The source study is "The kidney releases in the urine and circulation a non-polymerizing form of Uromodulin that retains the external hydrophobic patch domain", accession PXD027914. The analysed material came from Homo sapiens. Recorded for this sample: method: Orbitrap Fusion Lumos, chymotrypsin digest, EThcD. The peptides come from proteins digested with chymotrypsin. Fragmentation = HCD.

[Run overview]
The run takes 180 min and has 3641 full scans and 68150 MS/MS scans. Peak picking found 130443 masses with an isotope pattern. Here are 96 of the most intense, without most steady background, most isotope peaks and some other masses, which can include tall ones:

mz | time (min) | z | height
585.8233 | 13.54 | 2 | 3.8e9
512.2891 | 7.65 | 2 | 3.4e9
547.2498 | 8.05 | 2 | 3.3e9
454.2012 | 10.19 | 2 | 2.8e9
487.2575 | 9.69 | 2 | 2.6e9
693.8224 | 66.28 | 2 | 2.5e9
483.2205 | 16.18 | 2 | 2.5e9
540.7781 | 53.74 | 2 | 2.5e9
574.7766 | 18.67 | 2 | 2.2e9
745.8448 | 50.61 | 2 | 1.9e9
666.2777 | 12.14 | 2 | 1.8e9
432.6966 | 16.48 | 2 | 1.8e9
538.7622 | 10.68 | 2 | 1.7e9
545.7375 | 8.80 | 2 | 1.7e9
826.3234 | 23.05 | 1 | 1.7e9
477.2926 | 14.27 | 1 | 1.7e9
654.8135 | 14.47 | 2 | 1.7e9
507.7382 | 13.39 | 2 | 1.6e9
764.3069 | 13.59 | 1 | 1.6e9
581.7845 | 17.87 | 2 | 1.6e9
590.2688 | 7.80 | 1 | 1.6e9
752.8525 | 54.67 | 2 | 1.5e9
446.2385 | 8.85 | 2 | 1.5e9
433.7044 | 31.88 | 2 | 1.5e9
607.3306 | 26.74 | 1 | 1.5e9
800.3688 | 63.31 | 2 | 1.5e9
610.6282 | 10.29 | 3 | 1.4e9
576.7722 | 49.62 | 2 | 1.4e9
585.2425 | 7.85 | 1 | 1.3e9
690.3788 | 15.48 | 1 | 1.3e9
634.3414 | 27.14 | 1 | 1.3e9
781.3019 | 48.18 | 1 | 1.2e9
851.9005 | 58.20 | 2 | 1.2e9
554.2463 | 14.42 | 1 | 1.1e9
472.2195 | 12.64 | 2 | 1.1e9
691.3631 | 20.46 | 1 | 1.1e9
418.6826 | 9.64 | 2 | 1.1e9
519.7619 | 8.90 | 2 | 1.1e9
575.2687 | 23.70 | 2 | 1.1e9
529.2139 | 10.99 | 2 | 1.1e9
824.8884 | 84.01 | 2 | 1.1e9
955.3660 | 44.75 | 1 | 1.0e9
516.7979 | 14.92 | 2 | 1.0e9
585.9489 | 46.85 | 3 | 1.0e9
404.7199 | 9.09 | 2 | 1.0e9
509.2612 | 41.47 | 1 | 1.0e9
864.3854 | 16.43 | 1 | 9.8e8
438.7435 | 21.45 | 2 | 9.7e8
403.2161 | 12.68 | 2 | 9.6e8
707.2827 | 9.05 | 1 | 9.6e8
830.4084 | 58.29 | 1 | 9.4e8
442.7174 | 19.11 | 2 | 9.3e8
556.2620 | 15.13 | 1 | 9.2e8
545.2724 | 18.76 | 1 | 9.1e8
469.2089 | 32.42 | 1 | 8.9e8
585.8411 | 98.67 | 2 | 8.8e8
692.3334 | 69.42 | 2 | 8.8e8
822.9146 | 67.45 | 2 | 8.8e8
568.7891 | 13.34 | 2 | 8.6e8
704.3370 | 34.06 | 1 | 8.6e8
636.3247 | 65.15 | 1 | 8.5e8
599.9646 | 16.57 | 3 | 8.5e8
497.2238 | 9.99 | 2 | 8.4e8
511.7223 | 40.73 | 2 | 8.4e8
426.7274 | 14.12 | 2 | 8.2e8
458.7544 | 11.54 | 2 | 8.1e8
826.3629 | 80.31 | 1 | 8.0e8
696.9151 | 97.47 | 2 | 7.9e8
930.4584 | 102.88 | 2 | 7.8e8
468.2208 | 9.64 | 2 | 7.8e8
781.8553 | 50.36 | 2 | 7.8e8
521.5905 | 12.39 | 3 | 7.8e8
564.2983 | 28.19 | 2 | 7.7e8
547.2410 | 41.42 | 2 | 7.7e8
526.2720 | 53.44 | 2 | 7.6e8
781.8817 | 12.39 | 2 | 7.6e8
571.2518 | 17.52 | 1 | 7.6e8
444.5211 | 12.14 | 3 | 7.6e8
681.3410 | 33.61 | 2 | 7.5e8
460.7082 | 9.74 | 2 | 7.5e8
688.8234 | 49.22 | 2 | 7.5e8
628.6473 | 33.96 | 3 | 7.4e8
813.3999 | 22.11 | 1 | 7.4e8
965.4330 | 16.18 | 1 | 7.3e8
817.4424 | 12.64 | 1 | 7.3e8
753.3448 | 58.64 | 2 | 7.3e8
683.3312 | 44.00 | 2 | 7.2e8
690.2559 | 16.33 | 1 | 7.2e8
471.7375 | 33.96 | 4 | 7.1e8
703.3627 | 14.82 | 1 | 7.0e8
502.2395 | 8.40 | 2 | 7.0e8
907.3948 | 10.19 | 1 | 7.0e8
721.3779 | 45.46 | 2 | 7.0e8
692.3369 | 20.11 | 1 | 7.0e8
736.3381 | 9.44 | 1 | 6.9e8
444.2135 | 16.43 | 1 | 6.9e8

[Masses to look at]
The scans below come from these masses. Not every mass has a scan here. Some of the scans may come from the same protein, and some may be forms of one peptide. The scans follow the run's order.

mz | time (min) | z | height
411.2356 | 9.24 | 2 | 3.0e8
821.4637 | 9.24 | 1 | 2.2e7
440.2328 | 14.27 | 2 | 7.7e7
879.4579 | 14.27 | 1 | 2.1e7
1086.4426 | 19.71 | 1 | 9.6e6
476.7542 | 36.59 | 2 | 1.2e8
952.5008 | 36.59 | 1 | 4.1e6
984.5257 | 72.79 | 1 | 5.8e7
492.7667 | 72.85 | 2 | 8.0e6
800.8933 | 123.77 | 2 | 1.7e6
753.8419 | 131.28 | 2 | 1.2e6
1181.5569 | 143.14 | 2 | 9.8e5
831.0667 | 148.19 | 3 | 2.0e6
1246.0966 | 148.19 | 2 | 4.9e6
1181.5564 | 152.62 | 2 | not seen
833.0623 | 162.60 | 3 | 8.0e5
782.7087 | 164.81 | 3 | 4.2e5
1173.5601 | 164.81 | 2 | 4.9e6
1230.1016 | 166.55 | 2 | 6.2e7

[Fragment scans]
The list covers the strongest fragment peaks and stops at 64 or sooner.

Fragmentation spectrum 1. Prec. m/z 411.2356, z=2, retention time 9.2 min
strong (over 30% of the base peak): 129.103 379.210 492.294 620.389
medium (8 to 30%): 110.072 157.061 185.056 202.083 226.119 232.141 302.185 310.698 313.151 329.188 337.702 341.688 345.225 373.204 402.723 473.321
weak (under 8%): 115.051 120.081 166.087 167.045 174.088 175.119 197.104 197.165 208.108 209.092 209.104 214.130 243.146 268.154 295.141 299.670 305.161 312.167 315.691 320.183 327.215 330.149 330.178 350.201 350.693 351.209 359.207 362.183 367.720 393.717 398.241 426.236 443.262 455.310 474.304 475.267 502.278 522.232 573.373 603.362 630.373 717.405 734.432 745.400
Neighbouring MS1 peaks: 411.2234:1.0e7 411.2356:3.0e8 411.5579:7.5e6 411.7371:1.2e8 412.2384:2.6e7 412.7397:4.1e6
Possible identities: {"SNKIGRF": "99%"}
Source protein: Gelsolin (GSN, P06396)
Fragment matches:
| m/z | ion |
|---|---|
| 120.081 | Imm-F |
| 166.087 | y1 |
| 174.088 | a2 |
| 185.056 | b2-NH3 |
| 202.083 | b2 |
| 214.130 | int(GR) |
| 243.146 | int(NK) |
| 302.185 | a3 |
| 305.161 | y2-NH3 |
| 310.698 | y5^2 |
| 312.167 | b3-H2O |
| 313.151 | b3-NH3 |
| 320.183 | b6-NH3^2 |
| 327.215 | int(IGR) |
| 330.178 | b3 |
| 359.207 | y6-NH3^2 |
| 362.183 | y3-NH3 |
| 367.720 | y6^2 |
| 379.210 | y3 |
| 402.723 | precursor-NH3^2 |
| 426.236 | b4-NH3 |
| 443.262 | b4 |
| 455.310 | int(KIGR) |
| 475.267 | y4-NH3 |
| 492.294 | y4 |
| 603.362 | y5-NH3 |
| 620.389 | y5 |
| 717.405 | y6-NH3 |
| 734.432 | y6 |

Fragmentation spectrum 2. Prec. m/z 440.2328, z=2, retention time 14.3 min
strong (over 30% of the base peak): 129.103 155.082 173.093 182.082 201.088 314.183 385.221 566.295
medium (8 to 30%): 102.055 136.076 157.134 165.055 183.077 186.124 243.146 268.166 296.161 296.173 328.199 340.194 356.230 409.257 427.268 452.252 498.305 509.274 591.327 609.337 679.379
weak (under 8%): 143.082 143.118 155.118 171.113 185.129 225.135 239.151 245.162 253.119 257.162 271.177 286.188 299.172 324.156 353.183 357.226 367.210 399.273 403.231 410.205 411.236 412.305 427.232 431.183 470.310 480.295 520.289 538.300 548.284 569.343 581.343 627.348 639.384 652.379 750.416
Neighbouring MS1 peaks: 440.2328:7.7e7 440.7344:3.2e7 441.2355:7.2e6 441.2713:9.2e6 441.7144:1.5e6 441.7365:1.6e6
Possible identities: {"EALGGKAAY": "99%"}
Source protein: Gelsolin (GSN, P06396)
Fragment matches:
| m/z | ion |
|---|---|
| 102.055 | a1 |
| 136.076 | Imm-Y |
| 143.082 | int(AA) |
| 143.118 | int(LG-CO) |
| 157.134 | int(AL-CO) |
| 171.113 | int(LG) |
| 173.093 | a2 |
| 182.082 | y1 |
| 183.077 | b2-H2O |
| 185.129 | int(AL) |
| 186.124 | int(GK) |
| 201.088 | b2 |
| 243.146 | int(GGK) |
| 253.119 | y2 |
| 257.162 | int(GKA) |
| 271.177 | int(KAA) |
| 296.161 | b3-H2O |
| 299.172 | int(ALGG) |
| 314.183 | int(GGKA) |
| 324.156 | y3 |
| 328.199 | int(GKAA) |
| 340.194 | y7^2 |
| 353.183 | b4-H2O |
| 356.230 | int(LGGK) |
| 410.205 | b5-H2O |
| 452.252 | y4 |
| 509.274 | y5 |
| 538.300 | b6-H2O |
| 566.295 | y6 |
| 609.337 | b7-H2O |
| 627.348 | b7 |
| 679.379 | y7 |
| 750.416 | y8 |

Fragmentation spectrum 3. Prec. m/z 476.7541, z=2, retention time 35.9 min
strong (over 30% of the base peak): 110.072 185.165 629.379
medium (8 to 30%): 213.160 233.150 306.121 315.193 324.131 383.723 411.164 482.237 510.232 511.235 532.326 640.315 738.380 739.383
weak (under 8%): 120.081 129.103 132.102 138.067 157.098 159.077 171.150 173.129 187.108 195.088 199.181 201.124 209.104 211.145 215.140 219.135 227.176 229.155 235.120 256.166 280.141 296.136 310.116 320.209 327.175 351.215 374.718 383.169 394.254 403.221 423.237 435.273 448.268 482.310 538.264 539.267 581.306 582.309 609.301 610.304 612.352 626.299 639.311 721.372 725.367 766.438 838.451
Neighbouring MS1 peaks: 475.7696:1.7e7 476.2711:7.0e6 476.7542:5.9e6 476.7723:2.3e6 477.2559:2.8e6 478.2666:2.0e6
Possible identities: {"DAHPPRLF": "99%"}
Source protein: Gelsolin (GSN, P06396)
Fragment matches:
| m/z | ion |
|---|---|
| 110.072 | Imm-H |
| 120.081 | Imm-F |
| 159.077 | a2 |
| 209.104 | int(AH) |
| 235.120 | int(HP) |
| 296.136 | a3 |
| 306.121 | b3-H2O |
| 315.193 | y5^2 |
| 324.131 | b3 |
| 351.215 | int(PPR) |
| 383.723 | y6^2 |
| 435.273 | y3 |
| 532.326 | y4 |
| 612.352 | y5-NH3 |
| 629.379 | y5 |
| 766.438 | y6 |

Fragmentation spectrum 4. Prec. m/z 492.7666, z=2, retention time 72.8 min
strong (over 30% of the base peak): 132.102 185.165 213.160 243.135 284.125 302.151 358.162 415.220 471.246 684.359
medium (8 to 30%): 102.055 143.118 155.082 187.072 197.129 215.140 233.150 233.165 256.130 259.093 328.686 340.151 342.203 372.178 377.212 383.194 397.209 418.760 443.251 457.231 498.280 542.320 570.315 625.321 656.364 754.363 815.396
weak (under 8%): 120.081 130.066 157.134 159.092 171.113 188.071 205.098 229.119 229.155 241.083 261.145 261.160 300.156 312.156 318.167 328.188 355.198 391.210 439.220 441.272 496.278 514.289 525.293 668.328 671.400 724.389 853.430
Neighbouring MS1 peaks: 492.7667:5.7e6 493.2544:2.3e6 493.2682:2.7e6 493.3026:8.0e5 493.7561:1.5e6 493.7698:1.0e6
Possible identities: {"VIEEVPGEL": "98%"}
Source protein: Gelsolin (GSN, P06396)
Fragment matches:
| m/z | ion |
|---|---|
| 102.055 | Imm-E |
| 132.102 | y1 |
| 155.082 | int(PG) |
| 185.165 | a2 |
| 187.072 | int(GE) |
| 197.129 | int(VP) |
| 213.160 | b2 |
| 229.119 | int(EV) |
| 241.083 | int(EE-H2O) |
| 243.135 | y2-H2O |
| 259.093 | int(EE) |
| 261.145 | y2 |
| 284.125 | int(PGE) |
| 300.156 | y3-H2O |
| 318.167 | y3 |
| 340.151 | int(EEV-H2O) |
| 342.203 | b3 |
| 358.162 | int(EEV) |
| 372.178 | int(IEE) |
| 383.194 | int(EVPG) |
| 397.209 | y4-H2O |
| 415.220 | y4 |
| 443.251 | a4 |
| 471.246 | b4 |
| 496.278 | y5-H2O |
| 514.289 | y5 |
| 542.320 | a5 |
| 570.315 | b5 |
| 625.321 | y6-H2O |
| 724.389 | b7 |
| 754.363 | y7-H2O |
| 853.430 | b8 |

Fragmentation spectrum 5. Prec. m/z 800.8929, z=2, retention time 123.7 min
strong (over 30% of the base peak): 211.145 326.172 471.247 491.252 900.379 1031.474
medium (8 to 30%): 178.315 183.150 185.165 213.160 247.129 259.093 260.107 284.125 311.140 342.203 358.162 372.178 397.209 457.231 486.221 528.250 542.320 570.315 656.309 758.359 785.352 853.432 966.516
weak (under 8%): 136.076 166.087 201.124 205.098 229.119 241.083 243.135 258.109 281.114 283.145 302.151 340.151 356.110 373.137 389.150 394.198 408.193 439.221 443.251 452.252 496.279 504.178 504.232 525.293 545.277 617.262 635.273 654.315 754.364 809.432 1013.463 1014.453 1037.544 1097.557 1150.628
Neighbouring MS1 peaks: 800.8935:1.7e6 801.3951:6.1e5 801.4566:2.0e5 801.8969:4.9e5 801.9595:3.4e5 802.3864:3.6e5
Relative to scan 4, this peptide measures about 616.25 Da heavier. The peaks in common include scan 4's b2, b3, b4, b5 and b8. Shifted by that mass: that scan's y4 to 1031.474 (y9 here).
Possible identities: {"VIEEVPGELMQEDL": "99%"}
Source protein: Gelsolin (GSN, P06396)
Fragment matches:
| m/z | ion |
|---|---|
| 185.165 | a2 |
| 213.160 | b2 |
| 229.119 | y2-H2O |
| 247.129 | y2 |
| 284.125 | int(PGE) |
| 326.172 | int(EVP) |
| 342.203 | b3 |
| 358.162 | y3-H2O |
| 372.178 | int(IEE) |
| 373.137 | int(QED) |
| 389.150 | int(MQE) |
| 397.209 | int(PGEL) |
| 443.251 | a4 |
| 471.247 | b4 |
| 486.221 | y4-H2O |
| 504.178 | int(MQED) |
| 504.232 | y4 |
| 528.250 | int(PGELM) |
| 542.320 | a5 |
| 570.315 | b5 |
| 617.262 | y5-H2O |
| 635.273 | y5 |
| 656.309 | int(PGELMQ) |
| 853.432 | b8 |
| 966.516 | b9 |
| 1013.463 | y9-H2O |
| 1014.453 | y9-NH3 |
| 1031.474 | y9 |
| 1097.557 | b10 |

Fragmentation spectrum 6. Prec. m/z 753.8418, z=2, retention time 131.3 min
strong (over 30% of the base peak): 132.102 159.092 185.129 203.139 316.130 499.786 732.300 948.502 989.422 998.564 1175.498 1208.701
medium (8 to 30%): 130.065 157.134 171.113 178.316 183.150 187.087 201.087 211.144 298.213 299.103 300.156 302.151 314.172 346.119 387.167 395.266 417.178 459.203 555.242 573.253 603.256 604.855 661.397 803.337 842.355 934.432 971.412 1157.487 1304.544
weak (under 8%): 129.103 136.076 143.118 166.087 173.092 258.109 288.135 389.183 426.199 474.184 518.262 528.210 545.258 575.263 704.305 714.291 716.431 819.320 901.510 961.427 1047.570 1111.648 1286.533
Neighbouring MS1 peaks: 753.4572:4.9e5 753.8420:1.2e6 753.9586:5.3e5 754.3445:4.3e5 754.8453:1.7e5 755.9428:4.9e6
Possible identities: {"VAEGSEPDGFWEAL": "99%"}
Source protein: Gelsolin (GSN, P06396)
Fragment matches:
| m/z | ion |
|---|---|
| 132.102 | y1 |
| 143.118 | a2 |
| 159.092 | Imm-W |
| 171.113 | b2 |
| 185.129 | y2-H2O |
| 203.139 | y2 |
| 258.109 | int(AEG) |
| 300.156 | b3 |
| 314.172 | y3-H2O |
| 387.167 | int(WEA) |
| 417.178 | int(PDGF) |
| 426.199 | b5-H2O |
| 518.262 | y4 |
| 545.258 | a6 |
| 555.242 | b6-H2O |
| 573.253 | b6 |
| 603.256 | int(PDGFW) |
| 732.300 | int(PDGFWE) |
| 842.355 | b9 |
| 934.432 | y8 |
| 961.427 | a10 |
| 971.412 | b10-H2O |
| 989.422 | b10 |
| 1157.487 | b11-H2O |
| 1175.498 | b11 |
| 1286.533 | b12-H2O |
| 1304.544 | b12 |

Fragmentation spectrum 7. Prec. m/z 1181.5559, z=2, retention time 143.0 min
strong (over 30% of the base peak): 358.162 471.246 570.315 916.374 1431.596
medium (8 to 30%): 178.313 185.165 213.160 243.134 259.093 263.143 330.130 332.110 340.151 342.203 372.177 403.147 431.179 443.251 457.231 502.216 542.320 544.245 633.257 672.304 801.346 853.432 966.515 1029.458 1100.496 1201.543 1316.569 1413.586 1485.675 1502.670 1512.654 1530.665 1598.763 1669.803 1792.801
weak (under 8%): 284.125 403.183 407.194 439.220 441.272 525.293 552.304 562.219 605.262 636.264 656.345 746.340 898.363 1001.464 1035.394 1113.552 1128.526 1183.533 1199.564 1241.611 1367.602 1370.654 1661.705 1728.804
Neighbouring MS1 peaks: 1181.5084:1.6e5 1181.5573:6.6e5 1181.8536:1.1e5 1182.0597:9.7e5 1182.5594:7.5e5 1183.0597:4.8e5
Against scan 5, the neutral mass is about 761.33 Da heavier. Recurring here: scan 5's b2, b3, b4, b5, b8 and b9. Shifted by that mass: scan 5's y9 to 1792.801 (y16 here).
Possible identities: {"VIEEVPGELM(ox)QEDLATDDVML": "99%"}
Source protein: Gelsolin (GSN, P06396)
Fragment matches:
| m/z | ion |
|---|---|
| 185.165 | a2 |
| 213.160 | b2 |
| 263.143 | y2 |
| 284.125 | int(PGE) |
| 330.130 | int(DDV) |
| 332.110 | int(TDD) |
| 340.151 | int(EEV-H2O) |
| 342.203 | b3 |
| 358.162 | int(EEV) |
| 372.177 | int(IEE) |
| 403.147 | int(ATDD) |
| 431.179 | int(TDDV) |
| 443.251 | a4 |
| 471.246 | b4 |
| 542.320 | a5 |
| 544.245 | int(PGELM(ox)) |
| 552.304 | b5-H2O |
| 570.315 | b5 |
| 672.304 | int(PGELM(ox)Q) |
| 746.340 | y7-H2O |
| 853.432 | b8 |
| 966.515 | b9 |
| 1113.552 | b10 |
| 1241.611 | b11 |
| 1370.654 | b12 |
| 1485.675 | b13 |
| 1598.763 | b14 |
| 1669.803 | b15 |
| 1728.804 | y16-CH4SO |
| 1792.801 | y16 |

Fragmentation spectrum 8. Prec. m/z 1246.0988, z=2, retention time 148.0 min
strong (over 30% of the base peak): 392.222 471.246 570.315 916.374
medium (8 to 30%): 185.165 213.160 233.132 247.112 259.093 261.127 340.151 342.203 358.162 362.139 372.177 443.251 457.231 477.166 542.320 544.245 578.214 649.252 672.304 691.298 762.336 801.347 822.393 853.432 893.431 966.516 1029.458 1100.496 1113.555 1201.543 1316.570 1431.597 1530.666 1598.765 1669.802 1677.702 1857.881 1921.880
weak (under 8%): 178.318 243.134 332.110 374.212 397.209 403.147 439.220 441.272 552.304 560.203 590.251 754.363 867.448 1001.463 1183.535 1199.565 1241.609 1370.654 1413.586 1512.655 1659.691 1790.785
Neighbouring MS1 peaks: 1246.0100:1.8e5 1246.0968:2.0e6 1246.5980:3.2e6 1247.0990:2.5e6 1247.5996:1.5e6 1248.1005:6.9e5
Against scan 7, the neutral mass is about 129.09 Da heavier. Shared peaks include that scan's b5, b8, b9, b10, b11, b12, b14 and b15. Moved by the same mass: that scan's y2 to 392.222 (y3 here), y16 to 1921.880 (y17 here).
Possible identities: {"VIEEVPGELM(ox)QEDLATDDVM(ox)LL": "99%"}
Source protein: Gelsolin (GSN, P06396)
Fragment matches:
| m/z | ion |
|---|---|
| 185.165 | a2 |
| 213.160 | b2 |
| 332.110 | int(TDD) |
| 340.151 | int(EEV-H2O) |
| 342.203 | b3 |
| 358.162 | int(EEV) |
| 362.139 | int(DVM(ox)) |
| 372.177 | int(IEE) |
| 374.212 | y3-H2O |
| 392.222 | y3 |
| 397.209 | int(PGEL) |
| 403.147 | int(ATDD) |
| 443.251 | a4 |
| 471.246 | b4 |
| 477.166 | int(DDVM(ox)) |
| 542.320 | a5 |
| 544.245 | int(PGELM(ox)) |
| 552.304 | b5-H2O |
| 570.315 | b5 |
| 672.304 | int(PGELM(ox)Q) |
| 822.393 | y7 |
| 853.432 | b8 |
| 893.431 | y8 |
| 966.516 | b9 |
| 1113.555 | b10 |
| 1241.609 | b11 |
| 1370.654 | b12 |
| 1598.765 | b14 |
| 1669.802 | b15 |
| 1857.881 | y17-CH4SO |
| 1921.880 | y17 |

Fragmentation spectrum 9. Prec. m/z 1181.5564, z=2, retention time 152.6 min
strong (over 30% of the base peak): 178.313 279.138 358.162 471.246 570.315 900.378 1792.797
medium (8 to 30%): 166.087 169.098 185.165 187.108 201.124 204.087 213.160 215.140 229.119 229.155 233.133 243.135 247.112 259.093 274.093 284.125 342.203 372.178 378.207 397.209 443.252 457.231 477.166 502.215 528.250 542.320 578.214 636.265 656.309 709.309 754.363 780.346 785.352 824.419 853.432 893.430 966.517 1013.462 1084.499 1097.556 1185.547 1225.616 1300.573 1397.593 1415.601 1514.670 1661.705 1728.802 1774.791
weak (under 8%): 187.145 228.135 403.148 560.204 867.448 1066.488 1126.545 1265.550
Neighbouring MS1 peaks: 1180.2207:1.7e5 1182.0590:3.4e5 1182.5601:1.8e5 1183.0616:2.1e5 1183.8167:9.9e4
The same precursor as scan 7, but 10 min later. A modification may sit on another residue here, which would move the fragments between the two sites. Recurring here: scan 7's b2, b3, b4, b5, b8, b9 and y16.
Possible identities: {"VIEEVPGELMQEDLATDDVM(ox)L": "99%"}
Source protein: Gelsolin (GSN, P06396)
Fragment matches:
| m/z | ion |
|---|---|
| 185.165 | a2 |
| 201.124 | int(EV-CO) |
| 213.160 | b2 |
| 215.140 | y2-CH4SO |
| 229.119 | int(EV) |
| 243.135 | int(IE) |
| 247.112 | int(VM(ox)) |
| 259.093 | int(EE) |
| 279.138 | y2 |
| 284.125 | int(PGE) |
| 342.203 | b3 |
| 358.162 | int(EEV) |
| 372.178 | int(IEE) |
| 378.207 | y3 |
| 397.209 | int(PGEL) |
| 403.148 | int(ATDD) |
| 443.252 | a4 |
| 471.246 | b4 |
| 477.166 | int(DDVM(ox)) |
| 528.250 | int(PGELM) |
| 542.320 | a5 |
| 570.315 | b5 |
| 656.309 | int(PGELMQ) |
| 709.309 | y6 |
| 780.346 | y7 |
| 853.432 | b8 |
| 893.430 | y8 |
| 966.517 | b9 |
| 1097.556 | b10 |
| 1225.616 | b11 |
| 1265.550 | y11 |
| 1728.802 | y16-CH4SO |
| 1774.791 | y16-H2O |
| 1792.797 | y16 |

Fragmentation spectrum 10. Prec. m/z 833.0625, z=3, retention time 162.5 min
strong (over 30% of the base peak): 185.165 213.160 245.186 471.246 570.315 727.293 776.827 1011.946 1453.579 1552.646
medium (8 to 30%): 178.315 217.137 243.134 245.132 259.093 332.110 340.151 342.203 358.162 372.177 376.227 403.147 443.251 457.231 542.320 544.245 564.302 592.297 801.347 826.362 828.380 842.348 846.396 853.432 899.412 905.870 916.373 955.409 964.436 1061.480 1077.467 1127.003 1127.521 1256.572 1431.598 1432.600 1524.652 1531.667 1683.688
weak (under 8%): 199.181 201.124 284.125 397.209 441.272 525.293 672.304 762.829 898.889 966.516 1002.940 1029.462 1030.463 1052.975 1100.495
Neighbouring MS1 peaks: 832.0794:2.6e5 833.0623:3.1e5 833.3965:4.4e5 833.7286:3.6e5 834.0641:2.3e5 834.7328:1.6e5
Possible identities: no peptide assigned

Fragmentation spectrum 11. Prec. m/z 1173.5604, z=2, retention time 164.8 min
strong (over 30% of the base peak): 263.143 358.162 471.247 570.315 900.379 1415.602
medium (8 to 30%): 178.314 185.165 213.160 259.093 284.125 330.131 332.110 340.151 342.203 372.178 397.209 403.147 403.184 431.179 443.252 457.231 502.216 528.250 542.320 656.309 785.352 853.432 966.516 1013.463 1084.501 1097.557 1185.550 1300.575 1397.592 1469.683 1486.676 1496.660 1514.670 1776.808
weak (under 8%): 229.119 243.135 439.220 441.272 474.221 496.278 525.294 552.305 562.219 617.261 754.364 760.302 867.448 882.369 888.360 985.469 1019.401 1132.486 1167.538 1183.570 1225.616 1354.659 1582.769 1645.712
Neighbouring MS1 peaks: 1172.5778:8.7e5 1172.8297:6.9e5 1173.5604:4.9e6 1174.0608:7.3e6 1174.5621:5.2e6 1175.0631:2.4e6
Relative to scan 7, the neutral mass is about 15.99 Da lighter. The peaks in common include scan 7's b2, b3, b4, b5, b8, b9 and y2. Shifted by that mass: that scan's b10 to 1097.557, b11 to 1225.616, b12 to 1354.659, b13 to 1469.683, b14 to 1582.769.
Possible identities: {"VIEEVPGELMQEDLATDDVML": "99%"}
Source protein: Gelsolin (GSN, P06396)
Fragment matches:
| m/z | ion |
|---|---|
| 185.165 | a2 |
| 213.160 | b2 |
| 263.143 | y2 |
| 284.125 | int(PGE) |
| 330.131 | int(DDV) |
| 332.110 | int(TDD) |
| 340.151 | int(EEV-H2O) |
| 342.203 | b3 |
| 358.162 | int(EEV) |
| 372.178 | int(IEE) |
| 397.209 | int(PGEL) |
| 403.147 | int(ATDD) |
| 431.179 | int(TDDV) |
| 443.252 | a4 |
| 471.247 | b4 |
| 528.250 | int(PGELM) |
| 542.320 | a5 |
| 552.305 | b5-H2O |
| 570.315 | b5 |
| 656.309 | int(PGELMQ) |
| 853.432 | b8 |
| 966.516 | b9 |
| 1097.557 | b10 |
| 1225.616 | b11 |
| 1354.659 | b12 |
| 1469.683 | b13 |
| 1582.769 | b14 |
| 1776.808 | y16 |

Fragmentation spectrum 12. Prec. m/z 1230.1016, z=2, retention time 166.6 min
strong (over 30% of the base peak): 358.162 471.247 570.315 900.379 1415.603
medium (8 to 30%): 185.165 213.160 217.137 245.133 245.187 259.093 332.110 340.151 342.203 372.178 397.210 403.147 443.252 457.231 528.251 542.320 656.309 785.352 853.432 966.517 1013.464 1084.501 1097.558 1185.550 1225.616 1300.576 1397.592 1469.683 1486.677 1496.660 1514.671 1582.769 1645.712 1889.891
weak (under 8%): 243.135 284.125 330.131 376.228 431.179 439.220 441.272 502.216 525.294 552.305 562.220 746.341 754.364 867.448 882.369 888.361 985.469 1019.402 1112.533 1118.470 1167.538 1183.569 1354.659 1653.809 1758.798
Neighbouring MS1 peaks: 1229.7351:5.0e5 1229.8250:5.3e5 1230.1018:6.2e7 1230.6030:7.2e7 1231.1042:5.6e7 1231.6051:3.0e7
Compared with scan 8, this peptide measures about 31.99 Da lighter. Shared peaks include scan 8's b2, b3, b4, b5, b8 and b9. Moved by the same mass: that scan's y17 to 1889.891.
Possible identities: {"VIEEVPGELMQEDLATDDVMLL": "99%"}
Source protein: Gelsolin (GSN, P06396)
Fragment matches:
| m/z | ion |
|---|---|
| 185.165 | a2 |
| 213.160 | b2 |
| 245.187 | y2 |
| 284.125 | int(PGE) |
| 330.131 | int(DDV) |
| 332.110 | int(TDD) |
| 340.151 | int(EEV-H2O) |
| 342.203 | b3 |
| 358.162 | int(EEV) |
| 372.178 | int(IEE) |
| 376.228 | y3 |
| 397.210 | int(PGEL) |
| 403.147 | int(ATDD) |
| 431.179 | int(TDDV) |
| 443.252 | a4 |
| 471.247 | b4 |
| 528.251 | int(PGELM) |
| 542.320 | a5 |
| 552.305 | b5-H2O |
| 570.315 | b5 |
| 656.309 | int(PGELMQ) |
| 853.432 | b8 |
| 966.517 | b9 |
| 1097.558 | b10 |
| 1225.616 | b11 |
| 1354.659 | b12 |
| 1469.683 | b13 |
| 1582.769 | b14 |
| 1653.809 | b15 |
| 1889.891 | y17 |

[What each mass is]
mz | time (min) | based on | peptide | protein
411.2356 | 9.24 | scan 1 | SNKIGRF | GSN
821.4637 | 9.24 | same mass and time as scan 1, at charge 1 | SNKIGRF | GSN
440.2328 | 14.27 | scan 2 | EALGGKAAY | GSN
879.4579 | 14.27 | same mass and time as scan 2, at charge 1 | EALGGKAAY | GSN
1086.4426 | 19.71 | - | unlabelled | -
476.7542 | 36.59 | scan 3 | DAHPPRLF | GSN
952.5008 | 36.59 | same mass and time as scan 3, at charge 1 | DAHPPRLF | GSN
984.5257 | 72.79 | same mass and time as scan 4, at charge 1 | VIEEVPGEL | GSN
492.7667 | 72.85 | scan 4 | VIEEVPGEL | GSN
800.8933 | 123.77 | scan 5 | VIEEVPGELMQEDL | GSN
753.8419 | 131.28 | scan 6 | VAEGSEPDGFWEAL | GSN
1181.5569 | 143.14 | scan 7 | VIEEVPGELM(ox)QEDLATDDVML | GSN
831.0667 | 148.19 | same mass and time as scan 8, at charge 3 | VIEEVPGELM(ox)QEDLATDDVM(ox)LL | GSN
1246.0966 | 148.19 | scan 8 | VIEEVPGELM(ox)QEDLATDDVM(ox)LL | GSN
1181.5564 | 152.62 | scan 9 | VIEEVPGELMQEDLATDDVM(ox)L | GSN
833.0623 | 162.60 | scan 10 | unlabelled | -
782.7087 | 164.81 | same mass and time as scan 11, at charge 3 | VIEEVPGELMQEDLATDDVML | GSN
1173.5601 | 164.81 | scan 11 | VIEEVPGELMQEDLATDDVML | GSN
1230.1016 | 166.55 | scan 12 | VIEEVPGELMQEDLATDDVMLL | GSN

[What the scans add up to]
- Scans 1, 2, 3, 4, 5, 6, 7, 8, 9, 11 and 12: 8 peptides of Gelsolin (GSN, P06396). These scans cover residues 632-651, 663-670 and 673-701 of its 782 residues.